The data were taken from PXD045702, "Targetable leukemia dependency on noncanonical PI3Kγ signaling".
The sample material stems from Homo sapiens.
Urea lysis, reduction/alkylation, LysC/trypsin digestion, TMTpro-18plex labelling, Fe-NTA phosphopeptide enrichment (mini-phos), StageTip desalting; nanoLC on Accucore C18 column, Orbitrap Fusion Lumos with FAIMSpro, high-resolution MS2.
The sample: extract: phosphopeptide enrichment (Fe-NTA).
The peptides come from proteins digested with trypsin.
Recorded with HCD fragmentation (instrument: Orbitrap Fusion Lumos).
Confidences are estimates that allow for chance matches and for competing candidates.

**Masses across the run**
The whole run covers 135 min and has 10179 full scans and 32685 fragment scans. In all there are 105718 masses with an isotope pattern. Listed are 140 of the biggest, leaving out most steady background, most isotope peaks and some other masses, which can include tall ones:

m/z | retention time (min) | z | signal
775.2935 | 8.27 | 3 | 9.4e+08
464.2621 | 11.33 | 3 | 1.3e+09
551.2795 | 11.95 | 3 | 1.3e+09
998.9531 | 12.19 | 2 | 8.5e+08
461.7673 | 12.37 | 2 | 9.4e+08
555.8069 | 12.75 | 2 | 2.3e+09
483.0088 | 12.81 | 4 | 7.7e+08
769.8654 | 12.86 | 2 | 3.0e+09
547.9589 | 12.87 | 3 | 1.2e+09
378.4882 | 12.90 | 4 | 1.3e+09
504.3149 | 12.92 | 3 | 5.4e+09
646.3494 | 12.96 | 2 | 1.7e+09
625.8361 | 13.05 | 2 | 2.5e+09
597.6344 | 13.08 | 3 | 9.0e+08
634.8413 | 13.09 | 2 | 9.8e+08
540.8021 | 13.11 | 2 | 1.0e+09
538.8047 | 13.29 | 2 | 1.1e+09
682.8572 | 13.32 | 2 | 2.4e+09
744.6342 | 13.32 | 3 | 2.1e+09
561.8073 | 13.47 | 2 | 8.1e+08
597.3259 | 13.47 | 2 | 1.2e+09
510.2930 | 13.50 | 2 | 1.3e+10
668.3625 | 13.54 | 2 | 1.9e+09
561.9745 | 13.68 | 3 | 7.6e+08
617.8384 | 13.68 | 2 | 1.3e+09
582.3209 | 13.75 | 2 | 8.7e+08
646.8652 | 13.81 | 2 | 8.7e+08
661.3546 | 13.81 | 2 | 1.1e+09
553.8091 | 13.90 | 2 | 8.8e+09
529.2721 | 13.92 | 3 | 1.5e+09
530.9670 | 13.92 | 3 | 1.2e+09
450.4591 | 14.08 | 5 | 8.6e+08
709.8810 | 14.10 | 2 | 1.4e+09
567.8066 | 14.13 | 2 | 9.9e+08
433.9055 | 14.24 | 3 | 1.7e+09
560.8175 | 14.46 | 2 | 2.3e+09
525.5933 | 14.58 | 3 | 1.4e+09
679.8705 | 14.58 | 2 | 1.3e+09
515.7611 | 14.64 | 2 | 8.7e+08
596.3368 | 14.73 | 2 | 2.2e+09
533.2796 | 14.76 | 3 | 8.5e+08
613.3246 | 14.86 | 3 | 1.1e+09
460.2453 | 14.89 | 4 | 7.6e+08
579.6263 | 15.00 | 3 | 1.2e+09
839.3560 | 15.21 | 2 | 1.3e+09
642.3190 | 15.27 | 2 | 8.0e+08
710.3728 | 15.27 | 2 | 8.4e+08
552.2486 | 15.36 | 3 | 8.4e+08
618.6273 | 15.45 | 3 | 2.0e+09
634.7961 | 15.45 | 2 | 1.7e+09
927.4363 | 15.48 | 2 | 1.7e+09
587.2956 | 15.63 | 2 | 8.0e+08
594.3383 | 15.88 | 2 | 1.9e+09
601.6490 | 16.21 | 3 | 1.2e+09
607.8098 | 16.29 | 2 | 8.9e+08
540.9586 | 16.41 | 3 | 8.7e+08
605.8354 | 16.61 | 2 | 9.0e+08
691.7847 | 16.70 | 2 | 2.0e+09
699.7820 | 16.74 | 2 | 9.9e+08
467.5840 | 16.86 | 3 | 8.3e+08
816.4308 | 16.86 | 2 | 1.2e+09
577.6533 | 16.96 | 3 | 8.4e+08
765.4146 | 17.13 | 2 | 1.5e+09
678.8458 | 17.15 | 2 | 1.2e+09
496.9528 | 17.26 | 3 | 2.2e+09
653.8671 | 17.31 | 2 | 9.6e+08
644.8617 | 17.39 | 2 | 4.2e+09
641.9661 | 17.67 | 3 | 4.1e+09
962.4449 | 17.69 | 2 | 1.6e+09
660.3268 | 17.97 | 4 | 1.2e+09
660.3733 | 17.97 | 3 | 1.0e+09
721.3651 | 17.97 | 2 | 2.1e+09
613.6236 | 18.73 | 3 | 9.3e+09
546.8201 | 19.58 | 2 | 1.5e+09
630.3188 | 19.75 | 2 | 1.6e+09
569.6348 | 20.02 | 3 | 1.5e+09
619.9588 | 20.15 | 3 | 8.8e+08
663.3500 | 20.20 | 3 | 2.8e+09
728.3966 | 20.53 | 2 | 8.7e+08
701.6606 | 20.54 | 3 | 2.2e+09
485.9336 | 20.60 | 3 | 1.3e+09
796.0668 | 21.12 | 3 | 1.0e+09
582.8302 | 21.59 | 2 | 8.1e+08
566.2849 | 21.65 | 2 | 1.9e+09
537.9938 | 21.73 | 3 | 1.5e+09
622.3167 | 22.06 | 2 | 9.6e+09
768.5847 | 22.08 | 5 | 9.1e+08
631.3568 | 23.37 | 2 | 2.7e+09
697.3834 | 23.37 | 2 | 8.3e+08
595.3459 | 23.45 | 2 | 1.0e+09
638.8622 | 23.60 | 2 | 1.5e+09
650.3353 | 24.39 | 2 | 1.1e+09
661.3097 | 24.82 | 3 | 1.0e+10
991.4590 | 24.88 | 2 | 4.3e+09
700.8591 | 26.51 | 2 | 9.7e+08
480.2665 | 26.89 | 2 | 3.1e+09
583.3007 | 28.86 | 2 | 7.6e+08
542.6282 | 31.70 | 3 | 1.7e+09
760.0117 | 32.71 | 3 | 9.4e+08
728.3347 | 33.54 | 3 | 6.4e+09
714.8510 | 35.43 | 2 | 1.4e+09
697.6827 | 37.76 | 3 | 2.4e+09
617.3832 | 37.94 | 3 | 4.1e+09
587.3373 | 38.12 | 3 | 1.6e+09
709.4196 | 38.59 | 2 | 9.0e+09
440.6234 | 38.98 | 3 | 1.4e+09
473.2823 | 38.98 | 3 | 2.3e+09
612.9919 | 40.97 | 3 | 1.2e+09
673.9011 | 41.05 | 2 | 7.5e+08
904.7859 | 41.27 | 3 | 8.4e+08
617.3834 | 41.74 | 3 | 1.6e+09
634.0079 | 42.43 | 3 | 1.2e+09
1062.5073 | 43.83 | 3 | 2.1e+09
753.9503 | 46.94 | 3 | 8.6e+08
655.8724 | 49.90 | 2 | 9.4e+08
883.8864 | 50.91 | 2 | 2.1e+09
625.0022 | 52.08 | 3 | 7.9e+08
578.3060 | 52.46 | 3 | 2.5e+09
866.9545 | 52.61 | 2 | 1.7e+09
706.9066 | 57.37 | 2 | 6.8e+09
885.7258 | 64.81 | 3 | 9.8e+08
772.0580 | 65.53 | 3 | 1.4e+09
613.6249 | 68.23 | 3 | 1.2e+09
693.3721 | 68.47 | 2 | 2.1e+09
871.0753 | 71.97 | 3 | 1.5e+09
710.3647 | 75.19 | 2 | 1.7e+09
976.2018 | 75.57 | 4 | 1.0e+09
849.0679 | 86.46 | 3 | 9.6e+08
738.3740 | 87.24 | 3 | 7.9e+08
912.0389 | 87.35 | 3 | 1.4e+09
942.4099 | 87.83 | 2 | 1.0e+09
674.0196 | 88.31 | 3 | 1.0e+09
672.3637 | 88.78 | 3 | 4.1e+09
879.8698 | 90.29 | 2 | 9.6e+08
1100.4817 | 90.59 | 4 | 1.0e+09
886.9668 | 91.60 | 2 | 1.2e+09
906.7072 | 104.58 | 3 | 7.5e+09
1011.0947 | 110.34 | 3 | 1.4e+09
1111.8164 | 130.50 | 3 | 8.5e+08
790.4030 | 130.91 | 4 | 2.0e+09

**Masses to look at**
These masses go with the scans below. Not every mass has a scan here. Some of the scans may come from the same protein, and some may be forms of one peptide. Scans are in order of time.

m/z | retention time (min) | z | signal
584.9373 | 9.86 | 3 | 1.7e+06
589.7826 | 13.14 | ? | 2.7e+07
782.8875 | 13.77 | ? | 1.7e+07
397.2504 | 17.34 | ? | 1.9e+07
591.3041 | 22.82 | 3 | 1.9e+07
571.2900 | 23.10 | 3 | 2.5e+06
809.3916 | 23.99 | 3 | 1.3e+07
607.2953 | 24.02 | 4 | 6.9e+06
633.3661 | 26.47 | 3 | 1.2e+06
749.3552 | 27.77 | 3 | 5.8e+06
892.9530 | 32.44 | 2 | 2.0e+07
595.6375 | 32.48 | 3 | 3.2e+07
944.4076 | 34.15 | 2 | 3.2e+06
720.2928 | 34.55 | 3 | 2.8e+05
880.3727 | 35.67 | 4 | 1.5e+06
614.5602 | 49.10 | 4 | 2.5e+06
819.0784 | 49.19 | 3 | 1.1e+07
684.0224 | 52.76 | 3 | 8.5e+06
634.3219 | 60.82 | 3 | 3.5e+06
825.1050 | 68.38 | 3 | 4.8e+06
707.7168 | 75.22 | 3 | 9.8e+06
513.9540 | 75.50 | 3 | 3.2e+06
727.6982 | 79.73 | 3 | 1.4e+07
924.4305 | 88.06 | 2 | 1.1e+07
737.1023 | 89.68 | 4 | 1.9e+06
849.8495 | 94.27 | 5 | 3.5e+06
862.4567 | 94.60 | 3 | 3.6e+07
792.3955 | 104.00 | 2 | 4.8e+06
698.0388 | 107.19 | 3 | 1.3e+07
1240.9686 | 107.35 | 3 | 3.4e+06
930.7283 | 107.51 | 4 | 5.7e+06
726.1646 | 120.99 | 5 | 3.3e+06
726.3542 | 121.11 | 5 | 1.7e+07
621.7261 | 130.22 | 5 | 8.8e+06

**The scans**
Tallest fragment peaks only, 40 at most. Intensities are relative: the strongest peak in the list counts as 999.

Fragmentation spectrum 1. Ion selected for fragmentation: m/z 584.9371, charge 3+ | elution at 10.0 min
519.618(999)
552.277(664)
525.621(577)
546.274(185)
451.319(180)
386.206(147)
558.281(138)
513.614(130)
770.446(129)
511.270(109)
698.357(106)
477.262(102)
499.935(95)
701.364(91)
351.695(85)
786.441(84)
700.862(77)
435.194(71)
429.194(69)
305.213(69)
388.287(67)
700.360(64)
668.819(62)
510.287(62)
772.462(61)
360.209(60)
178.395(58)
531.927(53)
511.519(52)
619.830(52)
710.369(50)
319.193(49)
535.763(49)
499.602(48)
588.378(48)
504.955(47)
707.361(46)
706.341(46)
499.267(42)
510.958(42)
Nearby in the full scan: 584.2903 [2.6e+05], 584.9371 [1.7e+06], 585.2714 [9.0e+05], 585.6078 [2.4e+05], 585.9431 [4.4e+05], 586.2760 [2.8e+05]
Candidate: no confident match

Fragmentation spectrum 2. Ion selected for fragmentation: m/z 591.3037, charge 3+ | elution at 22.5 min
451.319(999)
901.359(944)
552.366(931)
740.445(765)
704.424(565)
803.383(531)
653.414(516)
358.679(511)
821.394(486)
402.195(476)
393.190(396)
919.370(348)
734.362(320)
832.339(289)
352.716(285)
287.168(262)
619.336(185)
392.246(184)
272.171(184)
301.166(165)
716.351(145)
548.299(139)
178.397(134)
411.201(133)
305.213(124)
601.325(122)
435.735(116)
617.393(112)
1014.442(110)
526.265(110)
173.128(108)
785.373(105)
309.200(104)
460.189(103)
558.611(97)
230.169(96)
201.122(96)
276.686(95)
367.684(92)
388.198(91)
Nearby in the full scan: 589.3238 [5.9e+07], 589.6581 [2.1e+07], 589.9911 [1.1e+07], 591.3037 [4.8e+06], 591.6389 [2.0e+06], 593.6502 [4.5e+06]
Candidate: [TMTpro]-SS[Phospho]SADSLSTTK[TMTpro]
Probability: 0.50
Alternative assignments: [TMTpro]-SSS[Phospho]ADSLSTTK[TMTpro], 0.50
The site of the modification is ambiguous.
Explained peaks for the leading candidate: y1+ (451.319), y2+ (552.366), y2++ (276.686), y3+ (653.414), y4+ (740.445), b1+ (392.246), b5+ (832.339), b6+ (919.370), b3-H3PO4+ (548.299), b4-H3PO4+ (619.336), b5-H3PO4+ (734.362), b6-H3PO4+ (821.394), b6-H2O+ (901.359), b7-H2O+ (1014.442), internal-SL-CO (173.128), internal-SL (201.122), whole tag (305.213)

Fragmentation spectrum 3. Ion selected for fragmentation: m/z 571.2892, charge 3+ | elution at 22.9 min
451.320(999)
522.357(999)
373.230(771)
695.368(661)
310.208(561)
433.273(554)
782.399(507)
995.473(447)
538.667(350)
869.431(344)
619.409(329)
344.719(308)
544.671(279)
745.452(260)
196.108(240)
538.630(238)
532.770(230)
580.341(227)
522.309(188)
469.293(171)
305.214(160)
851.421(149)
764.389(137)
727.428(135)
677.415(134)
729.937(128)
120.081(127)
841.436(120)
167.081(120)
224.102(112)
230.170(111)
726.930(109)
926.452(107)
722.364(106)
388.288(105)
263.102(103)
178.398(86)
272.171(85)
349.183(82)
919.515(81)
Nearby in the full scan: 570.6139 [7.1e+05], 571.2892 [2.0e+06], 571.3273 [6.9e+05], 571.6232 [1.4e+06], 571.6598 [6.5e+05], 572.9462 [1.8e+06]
Candidate: [TMTpro]-QFDSSGS[Phospho]PAK[TMTpro]
Probability: 0.99
Alternative assignments: n/a
Explained peaks: y1+ (451.320), y2+ (522.357), y3+ (619.409), y3++ (310.208), b1+ (433.273), b2+ (580.341), b3+ (695.368), b4+ (782.399), b5+ (869.431), b6+ (926.452), y4-H3PO4++ (344.719), y5-H3PO4+ (745.452), y5-H3PO4++ (373.230), y7-H3PO4+ (919.515), b4-H2O+ (764.389), b5-H2O+ (851.421), b7-H3PO4+ (995.473), a5+ (841.436), prec-H3PO4+++ (538.630), internal-FD (263.102), imm(F) (120.081), whole tag (305.214)

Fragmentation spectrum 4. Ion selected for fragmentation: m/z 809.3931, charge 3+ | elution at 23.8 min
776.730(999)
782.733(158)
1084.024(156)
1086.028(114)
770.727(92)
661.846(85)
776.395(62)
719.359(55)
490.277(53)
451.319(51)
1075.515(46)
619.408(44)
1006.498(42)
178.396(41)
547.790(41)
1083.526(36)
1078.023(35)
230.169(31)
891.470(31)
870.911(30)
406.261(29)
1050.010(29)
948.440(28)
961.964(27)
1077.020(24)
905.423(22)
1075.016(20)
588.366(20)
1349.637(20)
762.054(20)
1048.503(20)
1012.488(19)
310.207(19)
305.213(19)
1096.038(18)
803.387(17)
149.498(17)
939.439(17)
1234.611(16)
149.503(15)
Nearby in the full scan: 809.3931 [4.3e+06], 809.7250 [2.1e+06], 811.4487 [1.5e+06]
Candidate: [TMTpro]-TLS[Phospho]TSDDVEDRENEK[TMTpro]
Probability: 0.90
Alternative assignments: [TMTpro]-TLSTS[Phospho]DDVEDRENEK[TMTpro], 0.05
The site of the modification is ambiguous.
Explained peaks for the leading candidate: y1+ (451.319), y5++ (490.277), y6++ (547.790), y8++ (661.846), y9++ (719.359), y12++ (870.911), b1+ (406.261), y13-H3PO4++ (905.423), y14-H3PO4++ (961.964), b3-H3PO4+ (588.366), b6-H3PO4+ (891.470), b7-H3PO4+ (1006.498), b9-H3PO4+ (1234.611), b10-H3PO4+ (1349.637), b14-H3PO4++ (939.439), prec-H3PO4+++ (776.730), prec-H2O+++ (803.387), whole tag (305.213)

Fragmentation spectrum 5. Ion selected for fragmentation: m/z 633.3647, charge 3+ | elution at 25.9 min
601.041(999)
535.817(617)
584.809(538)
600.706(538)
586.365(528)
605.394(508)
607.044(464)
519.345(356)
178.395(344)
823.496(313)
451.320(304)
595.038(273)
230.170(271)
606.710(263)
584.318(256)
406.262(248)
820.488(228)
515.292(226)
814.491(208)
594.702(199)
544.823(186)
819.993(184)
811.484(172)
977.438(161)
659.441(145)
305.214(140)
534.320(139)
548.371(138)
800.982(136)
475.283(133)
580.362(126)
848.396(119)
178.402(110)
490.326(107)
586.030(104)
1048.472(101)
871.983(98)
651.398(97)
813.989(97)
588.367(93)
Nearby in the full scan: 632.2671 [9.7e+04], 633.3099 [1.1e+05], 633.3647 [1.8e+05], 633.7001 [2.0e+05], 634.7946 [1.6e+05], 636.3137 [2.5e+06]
Candidate: [TMTpro]-K[TMTpro]IETS[Phospho]AEK[TMTpro]
Probability: 0.70
Alternative assignments: [TMTpro]-K[TMTpro]IET[Phospho]SAEK[TMTpro], 0.15
The site of the modification is ambiguous.
Explained peaks for the leading candidate: y1+ (451.320), y2+ (580.362), y3+ (651.398), y6+ (1048.472), b3++ (490.326), prec-H3PO4+++ (600.706), whole tag (305.214), prec-H3PO4+++ M+1 (601.041)

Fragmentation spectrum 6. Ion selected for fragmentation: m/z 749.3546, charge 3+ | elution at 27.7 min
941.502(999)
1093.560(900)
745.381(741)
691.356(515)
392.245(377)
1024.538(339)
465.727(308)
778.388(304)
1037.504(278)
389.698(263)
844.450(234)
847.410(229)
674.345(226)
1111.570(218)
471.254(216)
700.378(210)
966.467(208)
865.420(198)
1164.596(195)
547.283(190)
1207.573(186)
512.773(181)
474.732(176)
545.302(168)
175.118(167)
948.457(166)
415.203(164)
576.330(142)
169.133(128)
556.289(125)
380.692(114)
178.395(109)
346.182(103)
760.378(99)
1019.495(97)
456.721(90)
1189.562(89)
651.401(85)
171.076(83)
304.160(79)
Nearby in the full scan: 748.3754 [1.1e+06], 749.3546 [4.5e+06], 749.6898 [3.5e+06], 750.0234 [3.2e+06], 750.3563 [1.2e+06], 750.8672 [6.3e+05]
Candidate: [TMTpro]-SPSDSSTAST[Phospho]PVAEQIER
Probability: 0.98
Alternative assignments: n/a
Explained peaks: y1+ (175.118), y2+ (304.160), y4+ (545.302), y5+ (674.345), y6+ (745.381), y7+ (844.450), y8+ (941.502), y8++ (471.254), b1+ (392.245), b3+ (576.330), b4+ (691.356), b5+ (778.388), b6+ (865.420), b7+ (966.467), b8+ (1037.504), y9-H3PO4+ (1024.538), y9-H3PO4++ (512.773), y10-H3PO4+ (1111.570), y10-H3PO4++ (556.289), b5-H2O+ (760.378), b6-H2O+ (847.410), b7-H2O+ (948.457), b8-H2O+ (1019.495), b10-H3PO4+ (1207.573)

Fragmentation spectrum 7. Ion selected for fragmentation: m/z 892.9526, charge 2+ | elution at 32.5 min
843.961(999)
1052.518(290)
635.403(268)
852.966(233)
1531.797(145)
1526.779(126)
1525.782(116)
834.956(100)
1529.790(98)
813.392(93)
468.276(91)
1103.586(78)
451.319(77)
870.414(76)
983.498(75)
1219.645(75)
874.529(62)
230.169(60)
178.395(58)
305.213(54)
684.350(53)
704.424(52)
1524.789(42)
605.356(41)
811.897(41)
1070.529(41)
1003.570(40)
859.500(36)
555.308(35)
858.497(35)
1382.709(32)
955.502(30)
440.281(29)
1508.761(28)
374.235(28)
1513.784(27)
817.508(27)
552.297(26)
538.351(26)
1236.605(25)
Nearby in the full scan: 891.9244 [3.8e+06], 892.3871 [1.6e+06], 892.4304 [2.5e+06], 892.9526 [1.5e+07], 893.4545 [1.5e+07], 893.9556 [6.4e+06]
Candidate: [TMTpro]-YSEEGLS[Phospho]PSK[TMTpro]
Probability: 0.99
Alternative assignments: n/a
Explained peaks: y1+ (451.319), y2+ (538.351), y3+ (635.403), b1+ (468.276), b2+ (555.308), b3+ (684.350), b4+ (813.392), b5+ (870.414), b6+ (983.498), y4-H3PO4+ (704.424), y5-H3PO4+ (817.508), y6-H3PO4+ (874.529), y7-H3PO4+ (1003.570), y9-H3PO4+ (1219.645), b7-H3PO4+ (1052.518), b9-H3PO4+ (1236.605), a1+ (440.281), a6+ (955.502), prec-H3PO4++ (843.961), whole tag (305.213)

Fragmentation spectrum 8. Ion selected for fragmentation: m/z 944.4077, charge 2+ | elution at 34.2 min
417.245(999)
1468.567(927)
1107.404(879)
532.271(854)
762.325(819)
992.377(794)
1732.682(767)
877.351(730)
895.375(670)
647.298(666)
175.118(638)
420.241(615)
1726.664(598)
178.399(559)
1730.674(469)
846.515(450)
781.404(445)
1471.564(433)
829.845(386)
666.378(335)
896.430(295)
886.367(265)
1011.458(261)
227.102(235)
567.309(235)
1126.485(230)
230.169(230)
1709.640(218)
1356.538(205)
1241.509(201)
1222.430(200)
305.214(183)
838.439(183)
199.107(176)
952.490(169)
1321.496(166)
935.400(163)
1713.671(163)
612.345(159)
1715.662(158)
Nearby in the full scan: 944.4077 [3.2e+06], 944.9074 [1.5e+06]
Candidate: [TMTpro]-DFVDDDDDDDLER
Probability: 0.99
Alternative assignments: n/a
Explained peaks: y1+ (175.118), y3+ (417.245), y4+ (532.271), y5+ (647.298), y6+ (762.325), y7+ (877.351), y8+ (992.377), y9+ (1107.404), y10+ (1222.430), y11+ (1321.496), y12+ (1468.567), b1+ (420.241), b2+ (567.309), b3+ (666.378), b4+ (781.404), b5+ (896.430), b6+ (1011.458), b7+ (1126.485), b8+ (1241.509), b9+ (1356.538), b10+ (1471.564), prec-H2O++ (935.400), whole tag (305.214)

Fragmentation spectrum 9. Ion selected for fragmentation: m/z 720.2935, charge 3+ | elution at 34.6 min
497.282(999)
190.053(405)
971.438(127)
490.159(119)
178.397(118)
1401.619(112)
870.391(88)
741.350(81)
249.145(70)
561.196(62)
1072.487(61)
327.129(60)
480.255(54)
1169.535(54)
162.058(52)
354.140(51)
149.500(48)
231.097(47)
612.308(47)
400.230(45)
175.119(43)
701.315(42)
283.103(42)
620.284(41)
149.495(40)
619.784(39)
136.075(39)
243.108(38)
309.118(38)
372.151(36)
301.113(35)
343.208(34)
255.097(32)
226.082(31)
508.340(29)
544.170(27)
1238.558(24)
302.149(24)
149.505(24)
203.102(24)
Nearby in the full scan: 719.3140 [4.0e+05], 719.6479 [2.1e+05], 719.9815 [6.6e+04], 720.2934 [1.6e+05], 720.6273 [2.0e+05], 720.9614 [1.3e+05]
Candidate: [Acetyl]-M[Oxidation]ENGAVYS[Phospho]PTTEEDPGPAR
Probability: 0.99
Alternative assignments: n/a
Explained peaks: y1+ (175.119), y3+ (343.208), y4+ (400.230), y5+ (497.282), y5++ (249.145), y6+ (612.308), y7+ (741.350), y8+ (870.391), y9+ (971.438), y10+ (1072.487), y11+ (1169.535), b1+ (190.053), b4+ (490.159), b5+ (561.196), y5-NH3+ (480.255), y12-H3PO4+ (1238.558), y12-H3PO4++ (619.784), y13-H3PO4+ (1401.619), y13-H3PO4++ (701.315), b2-CH4SO+ (255.097), b5-NH3+ (544.170), a1+ (162.058), internal-TT (203.102), internal-TE (231.097), internal-NGA (243.108), internal-ENG-H2O (283.103), internal-ENG (301.113), internal-ENGA (372.151), imm(Y) (136.075), y12-H3PO4++ M+1 (620.284)

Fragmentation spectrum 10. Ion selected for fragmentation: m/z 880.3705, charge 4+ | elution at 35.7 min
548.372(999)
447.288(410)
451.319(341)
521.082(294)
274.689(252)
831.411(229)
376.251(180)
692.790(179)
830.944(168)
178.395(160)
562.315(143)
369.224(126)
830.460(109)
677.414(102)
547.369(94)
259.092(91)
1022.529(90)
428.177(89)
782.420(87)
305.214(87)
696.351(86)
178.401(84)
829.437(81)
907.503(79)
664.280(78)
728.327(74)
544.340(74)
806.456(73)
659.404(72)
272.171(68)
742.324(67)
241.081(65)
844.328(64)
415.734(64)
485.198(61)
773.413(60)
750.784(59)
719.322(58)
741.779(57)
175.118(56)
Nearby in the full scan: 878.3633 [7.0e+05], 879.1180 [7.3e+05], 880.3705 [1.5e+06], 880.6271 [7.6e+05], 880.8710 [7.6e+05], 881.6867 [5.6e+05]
Candidate: [TMTpro]-AAPS[Phospho]SEGDS[Phospho]C[Carbamidomethyl]DGVEATEGPGSADTEEPK[TMTpro]
Probability: 0.40
Alternative assignments: [TMTpro]-AAPSS[Phospho]EGDS[Phospho]C[Carbamidomethyl]DGVEATEGPGSADTEEPK[TMTpro], 0.35; [TMTpro]-AAPS[Phospho]S[Phospho]EGDSC[Carbamidomethyl]DGVEATEGPGSADTEEPK[TMTpro], 0.05; other, 0.20
The site of the modification is ambiguous.
Explained peaks for the leading candidate: y1+ (451.319), y2+ (548.372), y2++ (274.689), y3+ (677.414), y4+ (806.456), y5+ (907.503), y6+ (1022.529), y11++ (696.351), b1+ (376.251), b2+ (447.288), b3+ (544.340), y3-H2O+ (659.404), b6-H3PO4+ (829.437), internal-EE-H2O (241.081), internal-EE (259.092), internal-PGSAD (428.177), whole tag (305.214)

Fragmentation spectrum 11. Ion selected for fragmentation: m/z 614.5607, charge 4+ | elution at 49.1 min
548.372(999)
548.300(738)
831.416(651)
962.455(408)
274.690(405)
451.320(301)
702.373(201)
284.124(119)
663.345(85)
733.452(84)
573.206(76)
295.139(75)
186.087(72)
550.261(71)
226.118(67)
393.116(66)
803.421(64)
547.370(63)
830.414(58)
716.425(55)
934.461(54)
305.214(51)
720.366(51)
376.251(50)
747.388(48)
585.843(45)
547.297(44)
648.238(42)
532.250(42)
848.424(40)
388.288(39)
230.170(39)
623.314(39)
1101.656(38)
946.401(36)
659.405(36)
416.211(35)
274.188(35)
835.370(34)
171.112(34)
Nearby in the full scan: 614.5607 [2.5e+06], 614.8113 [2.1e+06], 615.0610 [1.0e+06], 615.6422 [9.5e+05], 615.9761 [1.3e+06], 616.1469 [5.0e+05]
Candidate: [TMTpro]-AGDPGEMPQS[Phospho]PTGLGQPK[TMTpro]
Probability: 0.98
Alternative assignments: n/a
Explained peaks: y1+ (451.320), y2+ (548.372), y2++ (274.690), y4+ (733.452), y8+ (1101.656), y11++ (747.388), b1+ (376.251), b3+ (548.300), b5+ (702.373), b6+ (831.416), b7+ (962.455), y3-NH3+ (659.405), y4-NH3+ (716.425), y9-H3PO4++ (585.843), a6+ (803.421), a7+ (934.461), internal-GL (171.112), internal-GQ (186.087), internal-PQ (226.118), internal-PGE (284.124), internal-PQS[Phospho] (393.116), internal-PQS[Phospho]PTG (648.238), whole tag (305.214)

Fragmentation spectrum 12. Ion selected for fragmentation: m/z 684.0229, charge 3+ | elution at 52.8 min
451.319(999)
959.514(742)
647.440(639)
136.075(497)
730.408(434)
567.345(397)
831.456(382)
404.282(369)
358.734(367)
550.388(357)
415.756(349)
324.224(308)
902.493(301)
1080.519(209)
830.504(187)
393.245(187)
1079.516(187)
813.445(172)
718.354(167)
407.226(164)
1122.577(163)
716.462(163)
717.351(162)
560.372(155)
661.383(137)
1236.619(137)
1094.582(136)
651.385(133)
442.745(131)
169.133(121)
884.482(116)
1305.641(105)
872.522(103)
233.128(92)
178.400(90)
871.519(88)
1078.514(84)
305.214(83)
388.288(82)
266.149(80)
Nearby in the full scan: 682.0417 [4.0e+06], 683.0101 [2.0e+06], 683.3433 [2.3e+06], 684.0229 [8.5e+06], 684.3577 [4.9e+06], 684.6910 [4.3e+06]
Candidate: [TMTpro]-VYYTAGYNS[Phospho]PVK[TMTpro]
Probability: 0.99
Alternative assignments: n/a
Explained peaks: y1+ (451.319), y2+ (550.388), y3+ (647.440), y3++ (324.224), b1+ (404.282), b2+ (567.345), b3+ (730.408), b4+ (831.456), b5+ (902.493), b6+ (959.514), b7+ (1122.577), b8+ (1236.619), y4-H3PO4+ (716.462), y4-H3PO4++ (358.734), y5-H3PO4+ (830.504), y5-H3PO4++ (415.756), b4-H2O+ (813.445), b5-H2O+ (884.482), b9-H3PO4+ (1305.641), a7+ (1094.582), imm(Y) (136.075), whole tag (305.214)

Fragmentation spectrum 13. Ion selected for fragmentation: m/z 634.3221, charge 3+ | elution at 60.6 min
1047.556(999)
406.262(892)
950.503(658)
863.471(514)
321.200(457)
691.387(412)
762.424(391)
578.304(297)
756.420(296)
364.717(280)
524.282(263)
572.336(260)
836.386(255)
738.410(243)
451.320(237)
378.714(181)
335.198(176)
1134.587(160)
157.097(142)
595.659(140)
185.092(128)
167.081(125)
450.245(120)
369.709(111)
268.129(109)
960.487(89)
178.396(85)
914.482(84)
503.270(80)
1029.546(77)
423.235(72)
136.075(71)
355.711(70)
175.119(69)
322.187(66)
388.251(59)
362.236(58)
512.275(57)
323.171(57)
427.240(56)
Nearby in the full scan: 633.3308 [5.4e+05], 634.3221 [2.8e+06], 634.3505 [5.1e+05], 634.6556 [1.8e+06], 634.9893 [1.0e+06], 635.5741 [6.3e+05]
Candidate: [TMTpro]-TPS[Phospho]PSPSTALQQFR
Probability: 0.95
Alternative assignments: n/a
Explained peaks: y1+ (175.119), y2+ (322.187), y3+ (450.245), y4+ (578.304), y5+ (691.387), y6+ (762.424), y7+ (863.471), y8+ (950.503), y9+ (1047.556), y9++ (524.282), y10+ (1134.587), b1+ (406.262), y7-H2O++ (423.235), y9-H2O+ (1029.546), b3-H3PO4+ (572.336), b5-H3PO4+ (756.420), b5-H2O+ (836.386), internal-PS-CO (157.097), internal-PS-H2O (167.081), internal-PS (185.092)

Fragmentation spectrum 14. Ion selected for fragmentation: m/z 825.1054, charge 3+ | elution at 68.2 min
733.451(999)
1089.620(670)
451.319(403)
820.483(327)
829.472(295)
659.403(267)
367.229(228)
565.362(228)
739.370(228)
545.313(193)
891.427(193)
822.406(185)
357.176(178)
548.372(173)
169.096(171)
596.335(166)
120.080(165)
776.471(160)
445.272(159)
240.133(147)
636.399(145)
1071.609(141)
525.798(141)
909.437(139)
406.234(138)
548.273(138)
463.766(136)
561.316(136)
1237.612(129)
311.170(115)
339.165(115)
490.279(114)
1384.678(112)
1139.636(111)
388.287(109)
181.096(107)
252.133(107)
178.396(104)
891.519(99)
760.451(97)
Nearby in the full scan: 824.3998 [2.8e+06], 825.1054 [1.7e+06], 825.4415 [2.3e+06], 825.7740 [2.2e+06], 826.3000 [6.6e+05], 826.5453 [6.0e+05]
Candidate: [TMTpro]-ASPVTS[Phospho]PAAAFPTASPANK[TMTpro]
Probability: 0.70
Alternative assignments: [TMTpro]-AS[Phospho]PVTSPAAAFPTASPANK[TMTpro], 0.25
The site of the modification is ambiguous.
Explained peaks for the leading candidate: y1+ (451.319), y2+ (565.362), y3+ (636.399), y4+ (733.451), y4++ (367.229), y5+ (820.483), y6+ (891.519), y8+ (1089.620), y8++ (545.313), b4+ (659.403), b5+ (760.451), b10+ (1237.612), b11+ (1384.678), y8-H2O+ (1071.609), b2-H2O+ (445.272), b6-H3PO4+ (829.472), b6-H2O+ (909.437), b10-H3PO4+ (1139.636), internal-PA (169.096), internal-PAA (240.133), internal-PAAA (311.170), internal-PTAS (357.176), imm(F) (120.080)

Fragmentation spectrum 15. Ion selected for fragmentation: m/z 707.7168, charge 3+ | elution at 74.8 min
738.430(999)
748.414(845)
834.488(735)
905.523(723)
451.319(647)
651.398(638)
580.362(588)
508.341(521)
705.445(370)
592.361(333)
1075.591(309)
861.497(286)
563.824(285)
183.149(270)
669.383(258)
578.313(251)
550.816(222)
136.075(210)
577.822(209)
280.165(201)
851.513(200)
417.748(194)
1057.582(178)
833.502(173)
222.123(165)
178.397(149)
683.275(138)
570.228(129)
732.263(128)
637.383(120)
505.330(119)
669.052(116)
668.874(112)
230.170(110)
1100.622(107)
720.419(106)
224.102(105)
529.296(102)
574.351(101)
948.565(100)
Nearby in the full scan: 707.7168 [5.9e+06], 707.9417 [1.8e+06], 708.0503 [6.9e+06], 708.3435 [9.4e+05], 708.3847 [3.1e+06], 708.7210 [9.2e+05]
Candidate: [TMTpro]-SLSLEATS[Phospho]PLSAEK[TMTpro]
Probability: 0.95
Alternative assignments: [TMTpro]-SLSLEAT[Phospho]SPLSAEK[TMTpro], 0.05
The site of the modification is ambiguous.
Explained peaks for the leading candidate: y1+ (451.319), y2+ (580.362), y3+ (651.398), y4+ (738.430), y5+ (851.513), y6+ (948.565), b2+ (505.330), b3+ (592.361), b4+ (705.445), b5+ (834.488), b6+ (905.523), y4-H2O+ (720.419), y5-H2O+ (833.502), y5-NH3++ (417.748), b3-H2O+ (574.351), b8-H3PO4+ (1075.591)

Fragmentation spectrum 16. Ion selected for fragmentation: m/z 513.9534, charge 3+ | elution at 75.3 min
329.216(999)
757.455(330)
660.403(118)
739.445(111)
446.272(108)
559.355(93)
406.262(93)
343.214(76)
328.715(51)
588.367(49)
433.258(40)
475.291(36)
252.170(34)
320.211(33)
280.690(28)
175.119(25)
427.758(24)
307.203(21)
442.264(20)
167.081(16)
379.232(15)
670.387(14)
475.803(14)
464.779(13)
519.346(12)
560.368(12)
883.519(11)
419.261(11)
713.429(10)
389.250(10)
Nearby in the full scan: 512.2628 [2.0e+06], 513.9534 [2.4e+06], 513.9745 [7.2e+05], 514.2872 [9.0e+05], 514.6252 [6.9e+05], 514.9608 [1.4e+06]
Candidate: [TMTpro]-TIS[Phospho]PPTLGTLR
Probability: 0.99
Alternative assignments: n/a
Explained peaks: y1+ (175.119), y3+ (389.250), y4+ (446.272), y5+ (559.355), y6+ (660.403), y7+ (757.455), y7++ (379.232), y8++ (427.758), b1+ (406.262), b2+ (519.346), y7-H2O+ (739.445), b3-H3PO4+ (588.367), b6-H3PO4+ (883.519)

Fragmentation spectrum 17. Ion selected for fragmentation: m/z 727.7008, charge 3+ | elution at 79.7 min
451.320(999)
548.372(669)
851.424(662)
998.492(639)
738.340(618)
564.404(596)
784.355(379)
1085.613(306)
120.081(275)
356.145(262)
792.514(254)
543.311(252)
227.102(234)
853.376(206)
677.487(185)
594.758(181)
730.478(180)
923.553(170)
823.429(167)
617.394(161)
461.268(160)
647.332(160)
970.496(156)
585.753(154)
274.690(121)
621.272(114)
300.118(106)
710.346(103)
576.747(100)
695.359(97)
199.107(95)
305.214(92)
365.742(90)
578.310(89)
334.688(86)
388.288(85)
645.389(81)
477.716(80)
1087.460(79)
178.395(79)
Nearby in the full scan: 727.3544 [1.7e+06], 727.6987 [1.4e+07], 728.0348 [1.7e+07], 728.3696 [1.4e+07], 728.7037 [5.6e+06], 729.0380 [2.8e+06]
Candidate: [TMTpro]-EGSC[Carbamidomethyl]IFPEELS[Phospho]PK[TMTpro]
Probability: 0.99
Alternative assignments: n/a
Explained peaks: y1+ (451.320), y2+ (548.372), y2++ (274.690), b3+ (578.310), b4+ (738.340), b5+ (851.424), b6+ (998.492), y3-H3PO4+ (617.394), y4-H3PO4+ (730.478), y4-H3PO4++ (365.742), y7-H3PO4+ (1085.613), y7-H3PO4++ (543.311), a4+ (710.346), a5+ (823.429), a6+ (970.496), internal-PE-CO (199.107), internal-PE (227.102), internal-PEE (356.145), imm(F) (120.081), whole tag (305.214)

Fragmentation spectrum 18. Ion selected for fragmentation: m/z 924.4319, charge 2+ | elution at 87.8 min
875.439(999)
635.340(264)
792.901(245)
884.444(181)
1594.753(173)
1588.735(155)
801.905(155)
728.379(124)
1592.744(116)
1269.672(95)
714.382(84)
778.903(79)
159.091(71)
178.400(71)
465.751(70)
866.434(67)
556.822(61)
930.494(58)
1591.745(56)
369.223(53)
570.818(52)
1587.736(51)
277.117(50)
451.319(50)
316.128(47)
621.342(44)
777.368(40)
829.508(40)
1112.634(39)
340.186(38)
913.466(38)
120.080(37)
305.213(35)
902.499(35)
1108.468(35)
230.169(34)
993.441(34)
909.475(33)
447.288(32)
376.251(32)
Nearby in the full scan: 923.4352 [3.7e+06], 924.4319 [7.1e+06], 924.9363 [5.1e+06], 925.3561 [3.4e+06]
Candidate: [TMTpro]-AAS[Phospho]REEPIEWEF
Probability: 0.99
Alternative assignments: n/a
Explained peaks: b1+ (376.251), b2+ (447.288), b10++ (777.368), y2-H2O+ (277.117), b6-H3PO4+ (930.494), b6-H3PO4++ (465.751), b8-H3PO4++ (570.818), b9-H3PO4+ (1269.672), b9-H3PO4++ (635.340), b10-H3PO4++ (728.379), b11-H3PO4++ (792.901), prec-H3PO4++ (875.439), internal-EW (316.128), internal-EPI (340.186), imm(F) (120.080), imm(W) (159.091), whole tag (305.213)

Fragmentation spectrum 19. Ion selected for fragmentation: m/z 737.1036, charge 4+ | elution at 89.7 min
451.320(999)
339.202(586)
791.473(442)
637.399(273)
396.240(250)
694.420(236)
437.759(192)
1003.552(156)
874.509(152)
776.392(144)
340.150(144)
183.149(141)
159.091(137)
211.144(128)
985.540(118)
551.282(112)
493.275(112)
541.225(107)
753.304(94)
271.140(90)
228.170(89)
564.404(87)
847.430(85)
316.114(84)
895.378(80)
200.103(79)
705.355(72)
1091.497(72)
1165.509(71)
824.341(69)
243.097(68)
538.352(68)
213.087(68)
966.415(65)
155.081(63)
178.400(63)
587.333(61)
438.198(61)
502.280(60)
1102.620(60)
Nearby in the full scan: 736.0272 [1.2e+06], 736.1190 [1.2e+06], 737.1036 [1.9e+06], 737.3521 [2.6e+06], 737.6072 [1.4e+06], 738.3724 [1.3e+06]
Candidate: [Acetyl]-AEPLQPDPGAAEDAAAQAVET[Phospho]PGWK[TMTpro]
Probability: 0.90
Alternative assignments: n/a
Explained peaks: y1+ (451.320), y2+ (637.399), y3+ (694.420), y4+ (791.473), y4++ (396.240), b2+ (243.097), b3+ (340.150), y3-NH3++ (339.202), y5-H3PO4+ (874.509), y5-H3PO4++ (437.759), y6-H3PO4+ (1003.552), y6-H3PO4++ (502.280), y7-H3PO4+ (1102.620), y8-H3PO4++ (587.333), internal-PG (155.081), internal-PL-CO (183.149), internal-AQ (200.103), internal-PL (211.144), internal-PD (213.087), internal-AAQ (271.140), internal-AED (316.114), internal-QPDP (438.198), internal-PGAAED (541.225), internal-PLQPD (551.282), imm(W) (159.091)

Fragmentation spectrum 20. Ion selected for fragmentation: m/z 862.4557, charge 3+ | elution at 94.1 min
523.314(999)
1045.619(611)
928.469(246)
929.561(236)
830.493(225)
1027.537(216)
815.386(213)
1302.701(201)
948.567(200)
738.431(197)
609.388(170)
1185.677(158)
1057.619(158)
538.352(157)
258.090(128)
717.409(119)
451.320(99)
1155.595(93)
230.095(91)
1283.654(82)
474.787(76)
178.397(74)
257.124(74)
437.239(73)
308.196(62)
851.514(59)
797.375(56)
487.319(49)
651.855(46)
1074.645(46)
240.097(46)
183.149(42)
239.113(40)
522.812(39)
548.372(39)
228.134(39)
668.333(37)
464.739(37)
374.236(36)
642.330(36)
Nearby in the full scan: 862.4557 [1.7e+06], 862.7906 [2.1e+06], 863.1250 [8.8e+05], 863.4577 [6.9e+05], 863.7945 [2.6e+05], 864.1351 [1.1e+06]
Candidate: [TMTpro]-S[Phospho]LTELVQQPC[Carbamidomethyl]PPIEASK[TMTpro]
Probability: 0.99
Alternative assignments: n/a
Explained peaks: y1+ (451.320), y2+ (538.352), y3+ (609.388), y4+ (738.431), y5+ (851.514), y6+ (948.567), y6++ (474.787), y7+ (1045.619), y7++ (523.314), y9+ (1302.701), y9++ (651.855), b4+ (815.386), b5+ (928.469), b6+ (1027.537), b7+ (1155.595), b8+ (1283.654), b2-H3PO4+ (487.319), b3-H2O+ (668.333), b4-H3PO4+ (717.409), b4-H2O+ (797.375), b5-H3PO4+ (830.493), b6-H3PO4+ (929.561), b7-H3PO4+ (1057.619), b8-H3PO4+ (1185.677), internal-VQ (228.134), internal-PC[Carbamidomethyl]-CO (230.095), internal-QQ (257.124), internal-PC[Carbamidomethyl] (258.090), internal-PPI (308.196), internal-PPIE (437.239)

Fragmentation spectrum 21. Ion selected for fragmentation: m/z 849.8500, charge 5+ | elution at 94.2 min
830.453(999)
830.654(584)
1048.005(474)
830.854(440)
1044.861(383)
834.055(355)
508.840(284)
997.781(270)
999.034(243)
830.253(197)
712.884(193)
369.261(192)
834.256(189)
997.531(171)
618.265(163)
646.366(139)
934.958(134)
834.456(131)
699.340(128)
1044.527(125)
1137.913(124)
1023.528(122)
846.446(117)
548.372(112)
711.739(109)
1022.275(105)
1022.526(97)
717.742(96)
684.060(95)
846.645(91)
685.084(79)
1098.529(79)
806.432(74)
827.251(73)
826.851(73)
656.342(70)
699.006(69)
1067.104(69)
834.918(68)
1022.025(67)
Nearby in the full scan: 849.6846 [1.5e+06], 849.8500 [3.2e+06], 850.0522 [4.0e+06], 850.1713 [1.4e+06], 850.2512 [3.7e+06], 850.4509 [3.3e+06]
Candidate: [TMTpro]-K[TMTpro]PLS[Phospho]PVRDNIQLTPEAEEDIFNK[TMTpro]PEC[Carbamidomethyl]GR
Probability: 0.90
Alternative assignments: n/a
Explained peaks: y5+ (618.265), y8++ (656.342), y9++ (712.884), y11++ (834.918), y13++ (934.958), y15++ (1048.005), y15+++ (699.006), y16++ (1098.529), y24+++ (1044.527), b1++ (369.261), b11+++ (646.366), b12+++ (684.060), b13+++ (717.742), b4-H3PO4++ (508.840), b13-H2O++ (1067.104), prec-H3PO4^5 (830.253), prec-NH3^5 (846.446), y15+++ M+1 (699.340), prec-NH3^5 M+1 (846.645), y24+++ M+1 (1044.861)

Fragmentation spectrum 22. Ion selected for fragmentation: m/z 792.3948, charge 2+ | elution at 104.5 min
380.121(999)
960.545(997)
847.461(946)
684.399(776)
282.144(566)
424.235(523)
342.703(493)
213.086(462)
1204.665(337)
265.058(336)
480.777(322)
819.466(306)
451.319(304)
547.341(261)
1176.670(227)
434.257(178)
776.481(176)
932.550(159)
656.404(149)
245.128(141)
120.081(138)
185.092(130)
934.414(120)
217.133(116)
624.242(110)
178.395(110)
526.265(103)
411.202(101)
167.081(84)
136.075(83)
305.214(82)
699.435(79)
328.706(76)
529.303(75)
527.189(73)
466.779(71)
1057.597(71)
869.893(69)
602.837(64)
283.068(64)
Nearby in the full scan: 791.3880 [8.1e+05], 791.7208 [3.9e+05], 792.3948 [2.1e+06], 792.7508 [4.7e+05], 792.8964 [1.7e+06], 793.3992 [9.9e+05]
Candidate: [TMTpro]-ELHYLPFPS[Phospho]P
Probability: 0.99
Alternative assignments: n/a
Explained peaks: y2+ (283.068), y3+ (380.121), y4+ (527.189), y5+ (624.242), b1+ (434.257), b2+ (547.341), b3+ (684.399), b4+ (847.461), b5+ (960.545), b5++ (480.777), b6+ (1057.597), b6++ (529.303), b7+ (1204.665), b7++ (602.837), y2-H3PO4+ (185.092), y2-H2O+ (265.058), y3-H3PO4+ (282.144), y5-H3PO4+ (526.265), a3+ (656.404), a4+ (819.466), a5+ (932.550), a7+ (1176.670), internal-PF-CO (217.133), internal-PF (245.128), imm(F) (120.081), imm(Y) (136.075), whole tag (305.214)

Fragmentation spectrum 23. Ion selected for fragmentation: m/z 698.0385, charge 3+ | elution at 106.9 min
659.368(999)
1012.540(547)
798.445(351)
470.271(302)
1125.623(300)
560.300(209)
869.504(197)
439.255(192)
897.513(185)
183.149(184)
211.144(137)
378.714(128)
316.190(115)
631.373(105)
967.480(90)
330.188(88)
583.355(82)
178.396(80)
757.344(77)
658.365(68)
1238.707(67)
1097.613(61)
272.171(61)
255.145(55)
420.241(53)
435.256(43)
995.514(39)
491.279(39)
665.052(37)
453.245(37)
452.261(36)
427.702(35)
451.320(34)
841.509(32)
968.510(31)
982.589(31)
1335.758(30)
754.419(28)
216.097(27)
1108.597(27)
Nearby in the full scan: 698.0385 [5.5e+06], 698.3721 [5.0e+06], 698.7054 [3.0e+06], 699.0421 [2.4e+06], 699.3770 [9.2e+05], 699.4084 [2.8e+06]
Candidate: [TMTpro]-DAS[Phospho]VPLIDVTNLPTPR
Probability: 0.99
Alternative assignments: n/a
Explained peaks: y2+ (272.171), y4+ (470.271), y5+ (583.355), y7+ (798.445), y8+ (897.513), y9+ (1012.540), y10+ (1125.623), y11+ (1238.707), y12+ (1335.758), b1+ (420.241), b2+ (491.279), b4+ (757.344), b6+ (967.480), y2-NH3+ (255.145), y4-H2O+ (452.261), y4-NH3+ (453.245), y9-NH3+ (995.514), y10-NH3+ (1108.597), b3-H3PO4+ (560.300), b4-H3PO4+ (659.368), b6-H3PO4+ (869.504), b7-H3PO4+ (982.589), b8-H3PO4+ (1097.613), internal-PL-CO (183.149), internal-PL (211.144), internal-TN (216.097), internal-PLID (439.255)

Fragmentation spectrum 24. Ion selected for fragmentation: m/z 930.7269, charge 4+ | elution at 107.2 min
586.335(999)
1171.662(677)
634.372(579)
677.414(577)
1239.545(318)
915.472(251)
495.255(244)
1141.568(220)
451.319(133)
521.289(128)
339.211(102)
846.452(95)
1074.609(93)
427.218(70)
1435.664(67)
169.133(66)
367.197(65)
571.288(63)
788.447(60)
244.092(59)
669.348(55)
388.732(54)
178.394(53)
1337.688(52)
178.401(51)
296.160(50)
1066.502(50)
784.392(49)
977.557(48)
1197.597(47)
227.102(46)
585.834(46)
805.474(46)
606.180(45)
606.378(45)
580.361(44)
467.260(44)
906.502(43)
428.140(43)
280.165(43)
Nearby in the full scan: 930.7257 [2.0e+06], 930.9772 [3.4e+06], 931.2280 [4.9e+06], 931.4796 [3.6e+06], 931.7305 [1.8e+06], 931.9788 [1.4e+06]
Candidate: [TMTpro]-SELPDS[Phospho]PEPVTEINEDSVLIPPTAQPEK[TMTpro]
Probability: 0.90
Alternative assignments: n/a
Explained peaks: y1+ (451.319), y2+ (580.361), y3+ (677.414), y3++ (339.211), y4+ (805.474), y6+ (977.557), y7+ (1074.609), y8+ (1171.662), y8++ (586.335), b2+ (521.289), b3+ (634.372), b5+ (846.452), b8+ (1239.545), b10+ (1435.664), y4-NH3+ (788.447), b6-H3PO4+ (915.472), b8-H3PO4+ (1141.568), b10-H3PO4+ (1337.688), a3+ (606.378), internal-PE (227.102), internal-NE (244.092), internal-PPT (296.160), internal-PPTA (367.197), internal-EPVT (427.218), internal-PPTAQ (495.255), internal-PDS[Phospho]PE (606.180)

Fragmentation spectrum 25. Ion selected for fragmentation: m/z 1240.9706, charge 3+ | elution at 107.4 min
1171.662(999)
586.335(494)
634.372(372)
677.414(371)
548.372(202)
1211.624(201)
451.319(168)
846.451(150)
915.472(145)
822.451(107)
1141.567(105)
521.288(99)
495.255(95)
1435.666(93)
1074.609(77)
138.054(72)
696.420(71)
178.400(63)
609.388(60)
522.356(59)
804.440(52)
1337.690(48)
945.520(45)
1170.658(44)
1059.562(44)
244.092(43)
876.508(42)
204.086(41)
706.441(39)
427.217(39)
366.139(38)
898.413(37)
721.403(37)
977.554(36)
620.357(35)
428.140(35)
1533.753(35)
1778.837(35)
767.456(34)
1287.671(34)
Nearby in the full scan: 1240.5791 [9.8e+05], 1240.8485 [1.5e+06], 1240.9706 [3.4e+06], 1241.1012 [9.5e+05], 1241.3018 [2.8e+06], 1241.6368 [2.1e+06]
Candidate: [TMTpro]-SELPDS[Phospho]PEPVTEINEDSVLIPPTAQPEK[TMTpro] at M+1
Probability: 0.85
Alternative assignments: other, 0.15
Explained peaks: y1+ (451.319), y3+ (677.414), y5+ (876.508), y6+ (977.554), y7+ (1074.609), y8+ (1171.662), y8++ (586.335), b2+ (521.288), b3+ (634.372), b5+ (846.451), b10+ (1435.666), b13+ (1778.837), b6-H3PO4+ (915.472), b8-H3PO4+ (1141.567), b10-H3PO4+ (1337.690), internal-NE (244.092), internal-EPVT (427.217), internal-PPTAQ (495.255)

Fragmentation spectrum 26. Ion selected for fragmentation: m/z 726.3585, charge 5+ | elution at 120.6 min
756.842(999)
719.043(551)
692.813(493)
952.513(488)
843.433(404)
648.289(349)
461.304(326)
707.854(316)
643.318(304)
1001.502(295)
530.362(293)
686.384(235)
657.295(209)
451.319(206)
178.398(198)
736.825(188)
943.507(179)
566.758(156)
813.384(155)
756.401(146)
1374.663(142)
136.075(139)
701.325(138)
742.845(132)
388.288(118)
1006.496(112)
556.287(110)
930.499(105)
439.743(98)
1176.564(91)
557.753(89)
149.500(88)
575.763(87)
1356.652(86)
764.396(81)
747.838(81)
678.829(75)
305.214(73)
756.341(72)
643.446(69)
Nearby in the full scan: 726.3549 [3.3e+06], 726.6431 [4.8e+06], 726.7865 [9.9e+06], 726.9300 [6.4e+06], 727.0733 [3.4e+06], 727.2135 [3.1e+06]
Candidate: [TMTpro]-S[Phospho]RNSFSSYAQLPK[TMTpro]PTS[Phospho]TYSLSSFFR at M+1
Probability: 0.30
Alternative assignments: [TMTpro]-SRNS[Phospho]FSSYAQLPK[TMTpro]PTS[Phospho]TYSLSSFFR at M+1, 0.25; [TMTpro]-S[Phospho]RNSFSSYAQLPK[TMTpro]PTST[Phospho]YSLSSFFR at M+1, 0.15; [TMTpro]-SRNS[Phospho]FSSYAQLPK[TMTpro]PTST[Phospho]YSLSSFFR at M+1, 0.15; other, 0.15
The site of the modification is ambiguous.
Explained peaks for the leading candidate: y4+ (556.287), y5+ (643.318), y6+ (756.401), y7+ (843.433), y8+ (1006.496), y12++ (736.825), y14++ (1001.502), b7++ (575.763), b8++ (657.295), b9++ (692.813), b10++ (756.842), b11++ (813.384), b13+++ (719.043), y10-H3PO4+ (1176.564), y12-H3PO4+ (1374.663), y14-H3PO4++ (952.513), b5-H3PO4++ (439.743), b7-H2O++ (566.758), b8-H2O++ (648.289), b10-H3PO4++ (707.854), b10-H2O++ (747.838), b11-H3PO4++ (764.396), internal-PK[TMTpro] (530.362), internal-LPK[TMTpro] (643.446), imm(Y) (136.075), whole tag (305.214)

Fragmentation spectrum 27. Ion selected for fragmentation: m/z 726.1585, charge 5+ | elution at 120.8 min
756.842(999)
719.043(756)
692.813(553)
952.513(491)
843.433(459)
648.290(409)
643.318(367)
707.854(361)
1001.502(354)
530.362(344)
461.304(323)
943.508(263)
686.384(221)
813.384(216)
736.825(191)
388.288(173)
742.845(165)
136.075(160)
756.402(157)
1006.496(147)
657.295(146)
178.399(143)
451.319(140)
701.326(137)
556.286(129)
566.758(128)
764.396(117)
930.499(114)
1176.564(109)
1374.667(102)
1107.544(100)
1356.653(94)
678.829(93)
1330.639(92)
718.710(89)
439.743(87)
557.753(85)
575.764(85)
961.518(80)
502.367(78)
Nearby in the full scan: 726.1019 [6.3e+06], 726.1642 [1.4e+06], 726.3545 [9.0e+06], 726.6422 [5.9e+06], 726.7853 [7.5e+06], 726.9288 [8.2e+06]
Candidate: [TMTpro]-S[Phospho]RNSFSSYAQLPK[TMTpro]PTS[Phospho]TYSLSSFFR
Probability: 0.45
Alternative assignments: [TMTpro]-SRNS[Phospho]FSSYAQLPK[TMTpro]PTS[Phospho]TYSLSSFFR, 0.35; other, 0.20
The site of the modification is ambiguous.
Explained peaks for the leading candidate: y4+ (556.286), y5+ (643.318), y6+ (756.402), y7+ (843.433), y8+ (1006.496), y9+ (1107.544), y12++ (736.825), y14++ (1001.502), b7++ (575.764), b8++ (657.295), b9++ (692.813), b10++ (756.842), b11++ (813.384), b13+++ (719.043), y10-H3PO4+ (1176.564), y12-H3PO4+ (1374.667), y14-H3PO4++ (952.513), b5-H3PO4++ (439.743), b7-H2O++ (566.758), b8-H2O++ (648.290), b10-H3PO4++ (707.854), b11-H3PO4++ (764.396), internal-PK[TMTpro]-CO (502.367), internal-PK[TMTpro] (530.362), imm(Y) (136.075)

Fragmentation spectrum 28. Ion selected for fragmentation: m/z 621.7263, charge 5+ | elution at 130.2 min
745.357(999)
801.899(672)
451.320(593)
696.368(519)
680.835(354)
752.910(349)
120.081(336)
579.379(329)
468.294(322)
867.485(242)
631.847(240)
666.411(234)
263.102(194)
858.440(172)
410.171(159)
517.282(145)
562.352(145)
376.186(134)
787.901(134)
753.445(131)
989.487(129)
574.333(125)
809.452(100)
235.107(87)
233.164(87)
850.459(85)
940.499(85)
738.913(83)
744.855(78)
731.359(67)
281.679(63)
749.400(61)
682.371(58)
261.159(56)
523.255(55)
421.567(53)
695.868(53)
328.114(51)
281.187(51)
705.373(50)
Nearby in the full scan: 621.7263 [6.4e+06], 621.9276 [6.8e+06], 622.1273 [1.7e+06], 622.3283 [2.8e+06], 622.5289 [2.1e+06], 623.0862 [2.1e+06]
Candidate: [TMTpro]-K[TMTpro]S[Phospho]EPDDELLFDFLNSSQK[TMTpro]
Probability: 0.99
Alternative assignments: n/a
Explained peaks: y1+ (451.320), y2+ (579.379), y3+ (666.411), y4+ (753.445), y5+ (867.485), b3++ (517.282), b6++ (680.835), b7++ (745.357), b8++ (801.899), b9++ (858.440), b11++ (989.487), y2-NH3+ (562.352), y2-NH3++ (281.679), y5-NH3+ (850.459), b3-H3PO4++ (468.294), b5-H3PO4++ (574.333), b6-H3PO4++ (631.847), b7-H3PO4++ (696.368), b8-H3PO4++ (752.910), b9-H3PO4++ (809.452), b11-H3PO4++ (940.499), internal-LF-CO (233.164), internal-FD-CO (235.107), internal-LF (261.159), internal-FD (263.102), internal-PDD (328.114), internal-LFD (376.186), internal-FDF (410.171), internal-LFDF (523.255), imm(F) (120.081)

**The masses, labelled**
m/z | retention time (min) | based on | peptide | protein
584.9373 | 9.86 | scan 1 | no label | -
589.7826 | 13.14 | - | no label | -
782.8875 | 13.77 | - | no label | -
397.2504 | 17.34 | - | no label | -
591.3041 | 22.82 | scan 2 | [TMTpro]-SS[Phospho]SADSLSTTK[TMTpro] (site uncertain) | EXO1
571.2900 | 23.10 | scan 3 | [TMTpro]-QFDSSGS[Phospho]PAK[TMTpro] | PALB2
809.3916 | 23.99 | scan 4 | [TMTpro]-TLS[Phospho]TSDDVEDRENEK[TMTpro] (site uncertain) | EXOC4
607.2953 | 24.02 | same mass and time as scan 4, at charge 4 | [TMTpro]-TLS[Phospho]TSDDVEDRENEK[TMTpro] (site uncertain) | EXOC4
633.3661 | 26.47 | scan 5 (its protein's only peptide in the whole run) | [TMTpro]-K[TMTpro]IETS[Phospho]AEK[TMTpro] (site uncertain) | TTC14 (rests on one peptide)
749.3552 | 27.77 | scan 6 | [TMTpro]-SPSDSSTAST[Phospho]PVAEQIER | DBN1
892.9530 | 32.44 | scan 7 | [TMTpro]-YSEEGLS[Phospho]PSK[TMTpro] | BAZ2A
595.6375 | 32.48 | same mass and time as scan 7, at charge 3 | [TMTpro]-YSEEGLS[Phospho]PSK[TMTpro] | BAZ2A
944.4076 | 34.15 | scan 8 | [TMTpro]-DFVDDDDDDDLER | VIPAS39
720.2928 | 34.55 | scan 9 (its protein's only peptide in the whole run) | [Acetyl]-M[Oxidation]ENGAVYS[Phospho]PTTEEDPGPAR | CMTM6 (rests on one peptide)
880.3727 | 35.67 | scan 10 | [TMTpro]-AAPS[Phospho]SEGDS[Phospho]C[Carbamidomethyl]DGVEATEGPGSADTEEPK[TMTpro] (only a guess) | CUX1, if the peptide is right
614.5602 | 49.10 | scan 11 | [TMTpro]-AGDPGEMPQS[Phospho]PTGLGQPK[TMTpro] | BAZ2A
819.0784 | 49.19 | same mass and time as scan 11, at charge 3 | [TMTpro]-AGDPGEMPQS[Phospho]PTGLGQPK[TMTpro] | BAZ2A
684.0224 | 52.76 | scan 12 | [TMTpro]-VYYTAGYNS[Phospho]PVK[TMTpro] | HEBP2
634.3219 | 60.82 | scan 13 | [TMTpro]-TPS[Phospho]PSPSTALQQFR | EXO1
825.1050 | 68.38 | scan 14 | [TMTpro]-ASPVTS[Phospho]PAAAFPTASPANK[TMTpro] (site uncertain) | BAZ2A
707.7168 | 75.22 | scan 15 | [TMTpro]-SLSLEATS[Phospho]PLSAEK[TMTpro] (site uncertain) | PALB2
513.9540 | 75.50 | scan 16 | [TMTpro]-TIS[Phospho]PPTLGTLR | EXO1
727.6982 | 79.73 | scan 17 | [TMTpro]-EGSC[Carbamidomethyl]IFPEELS[Phospho]PK[TMTpro] | PALB2
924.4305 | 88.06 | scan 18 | [TMTpro]-AAS[Phospho]REEPIEWEF | CUX1
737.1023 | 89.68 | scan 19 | [Acetyl]-AEPLQPDPGAAEDAAAQAVET[Phospho]PGWK[TMTpro] | HEBP2
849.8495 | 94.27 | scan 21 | [TMTpro]-K[TMTpro]PLS[Phospho]PVRDNIQLTPEAEEDIFNK[TMTpro]PEC[Carbamidomethyl]GR | EXO1
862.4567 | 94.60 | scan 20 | [TMTpro]-S[Phospho]LTELVQQPC[Carbamidomethyl]PPIEASK[TMTpro] | CUX1
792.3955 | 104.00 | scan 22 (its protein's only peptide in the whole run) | [TMTpro]-ELHYLPFPS[Phospho]P | MREG (rests on one peptide)
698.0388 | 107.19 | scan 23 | [TMTpro]-DAS[Phospho]VPLIDVTNLPTPR | EXOC4
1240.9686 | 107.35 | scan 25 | [TMTpro]-SELPDS[Phospho]PEPVTEINEDSVLIPPTAQPEK[TMTpro] at M+1 | PALB2
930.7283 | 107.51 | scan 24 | [TMTpro]-SELPDS[Phospho]PEPVTEINEDSVLIPPTAQPEK[TMTpro] | PALB2
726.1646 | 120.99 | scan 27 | [TMTpro]-S[Phospho]RNSFSSYAQLPK[TMTpro]PTS[Phospho]TYSLSSFFR (only a guess) | VIPAS39, if the peptide is right
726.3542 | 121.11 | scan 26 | [TMTpro]-S[Phospho]RNSFSSYAQLPK[TMTpro]PTS[Phospho]TYSLSSFFR at M+1 (site uncertain) | VIPAS39
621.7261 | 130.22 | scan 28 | [TMTpro]-K[TMTpro]S[Phospho]EPDDELLFDFLNSSQK[TMTpro] | GOLGA5

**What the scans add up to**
- Scans 2, 13, 16 and 21: 4 peptides of Exonuclease 1 (EXO1, Q9UQ84). These scans cover residues 596-606, 621-634, 744-754 and 812-839 of its 846 residues.
- Scans 3, 15, 17, 24 and 25: 4 peptides of Partner and localizer of BRCA2 (PALB2, Q86YC2). These scans cover residues 204-231, 380-393, 650-662 and 775-784 of its 1186 residues.
- Scans 4 and 23: 2 peptides of Exocyst complex component 4 (EXOC4, Q96A65). These scans cover residues 30-44 and 224-239 of its 974 residues.
- Scans 7, 11 and 14: 3 peptides of Bromodomain adjacent to zinc finger domain protein 2A (BAZ2A, Q9UIF9). These scans cover residues 495-513, 1388-1405 and 1777-1786 of its 1905 residues.
- Scans 8 and 26: 2 peptides of Spermatogenesis-defective protein 39 homolog (VIPAS39, Q9H9C1). These scans cover residues 44-56 and 90-114 of its 493 residues. Scan 27 may belong here too.
- Scans 12 and 19: 2 peptides of Heme-binding protein 2 (HEBP2, Q9Y5Z4). These scans cover residues 2-26 and 173-184 of its 205 residues.
- Scans 18 and 20: 2 peptides of Homeobox protein cut-like 1 (CUX1, P39880). These scans cover residues 1069-1085 and 1494-1505 of its 1505 residues. Scan 10 may belong here too.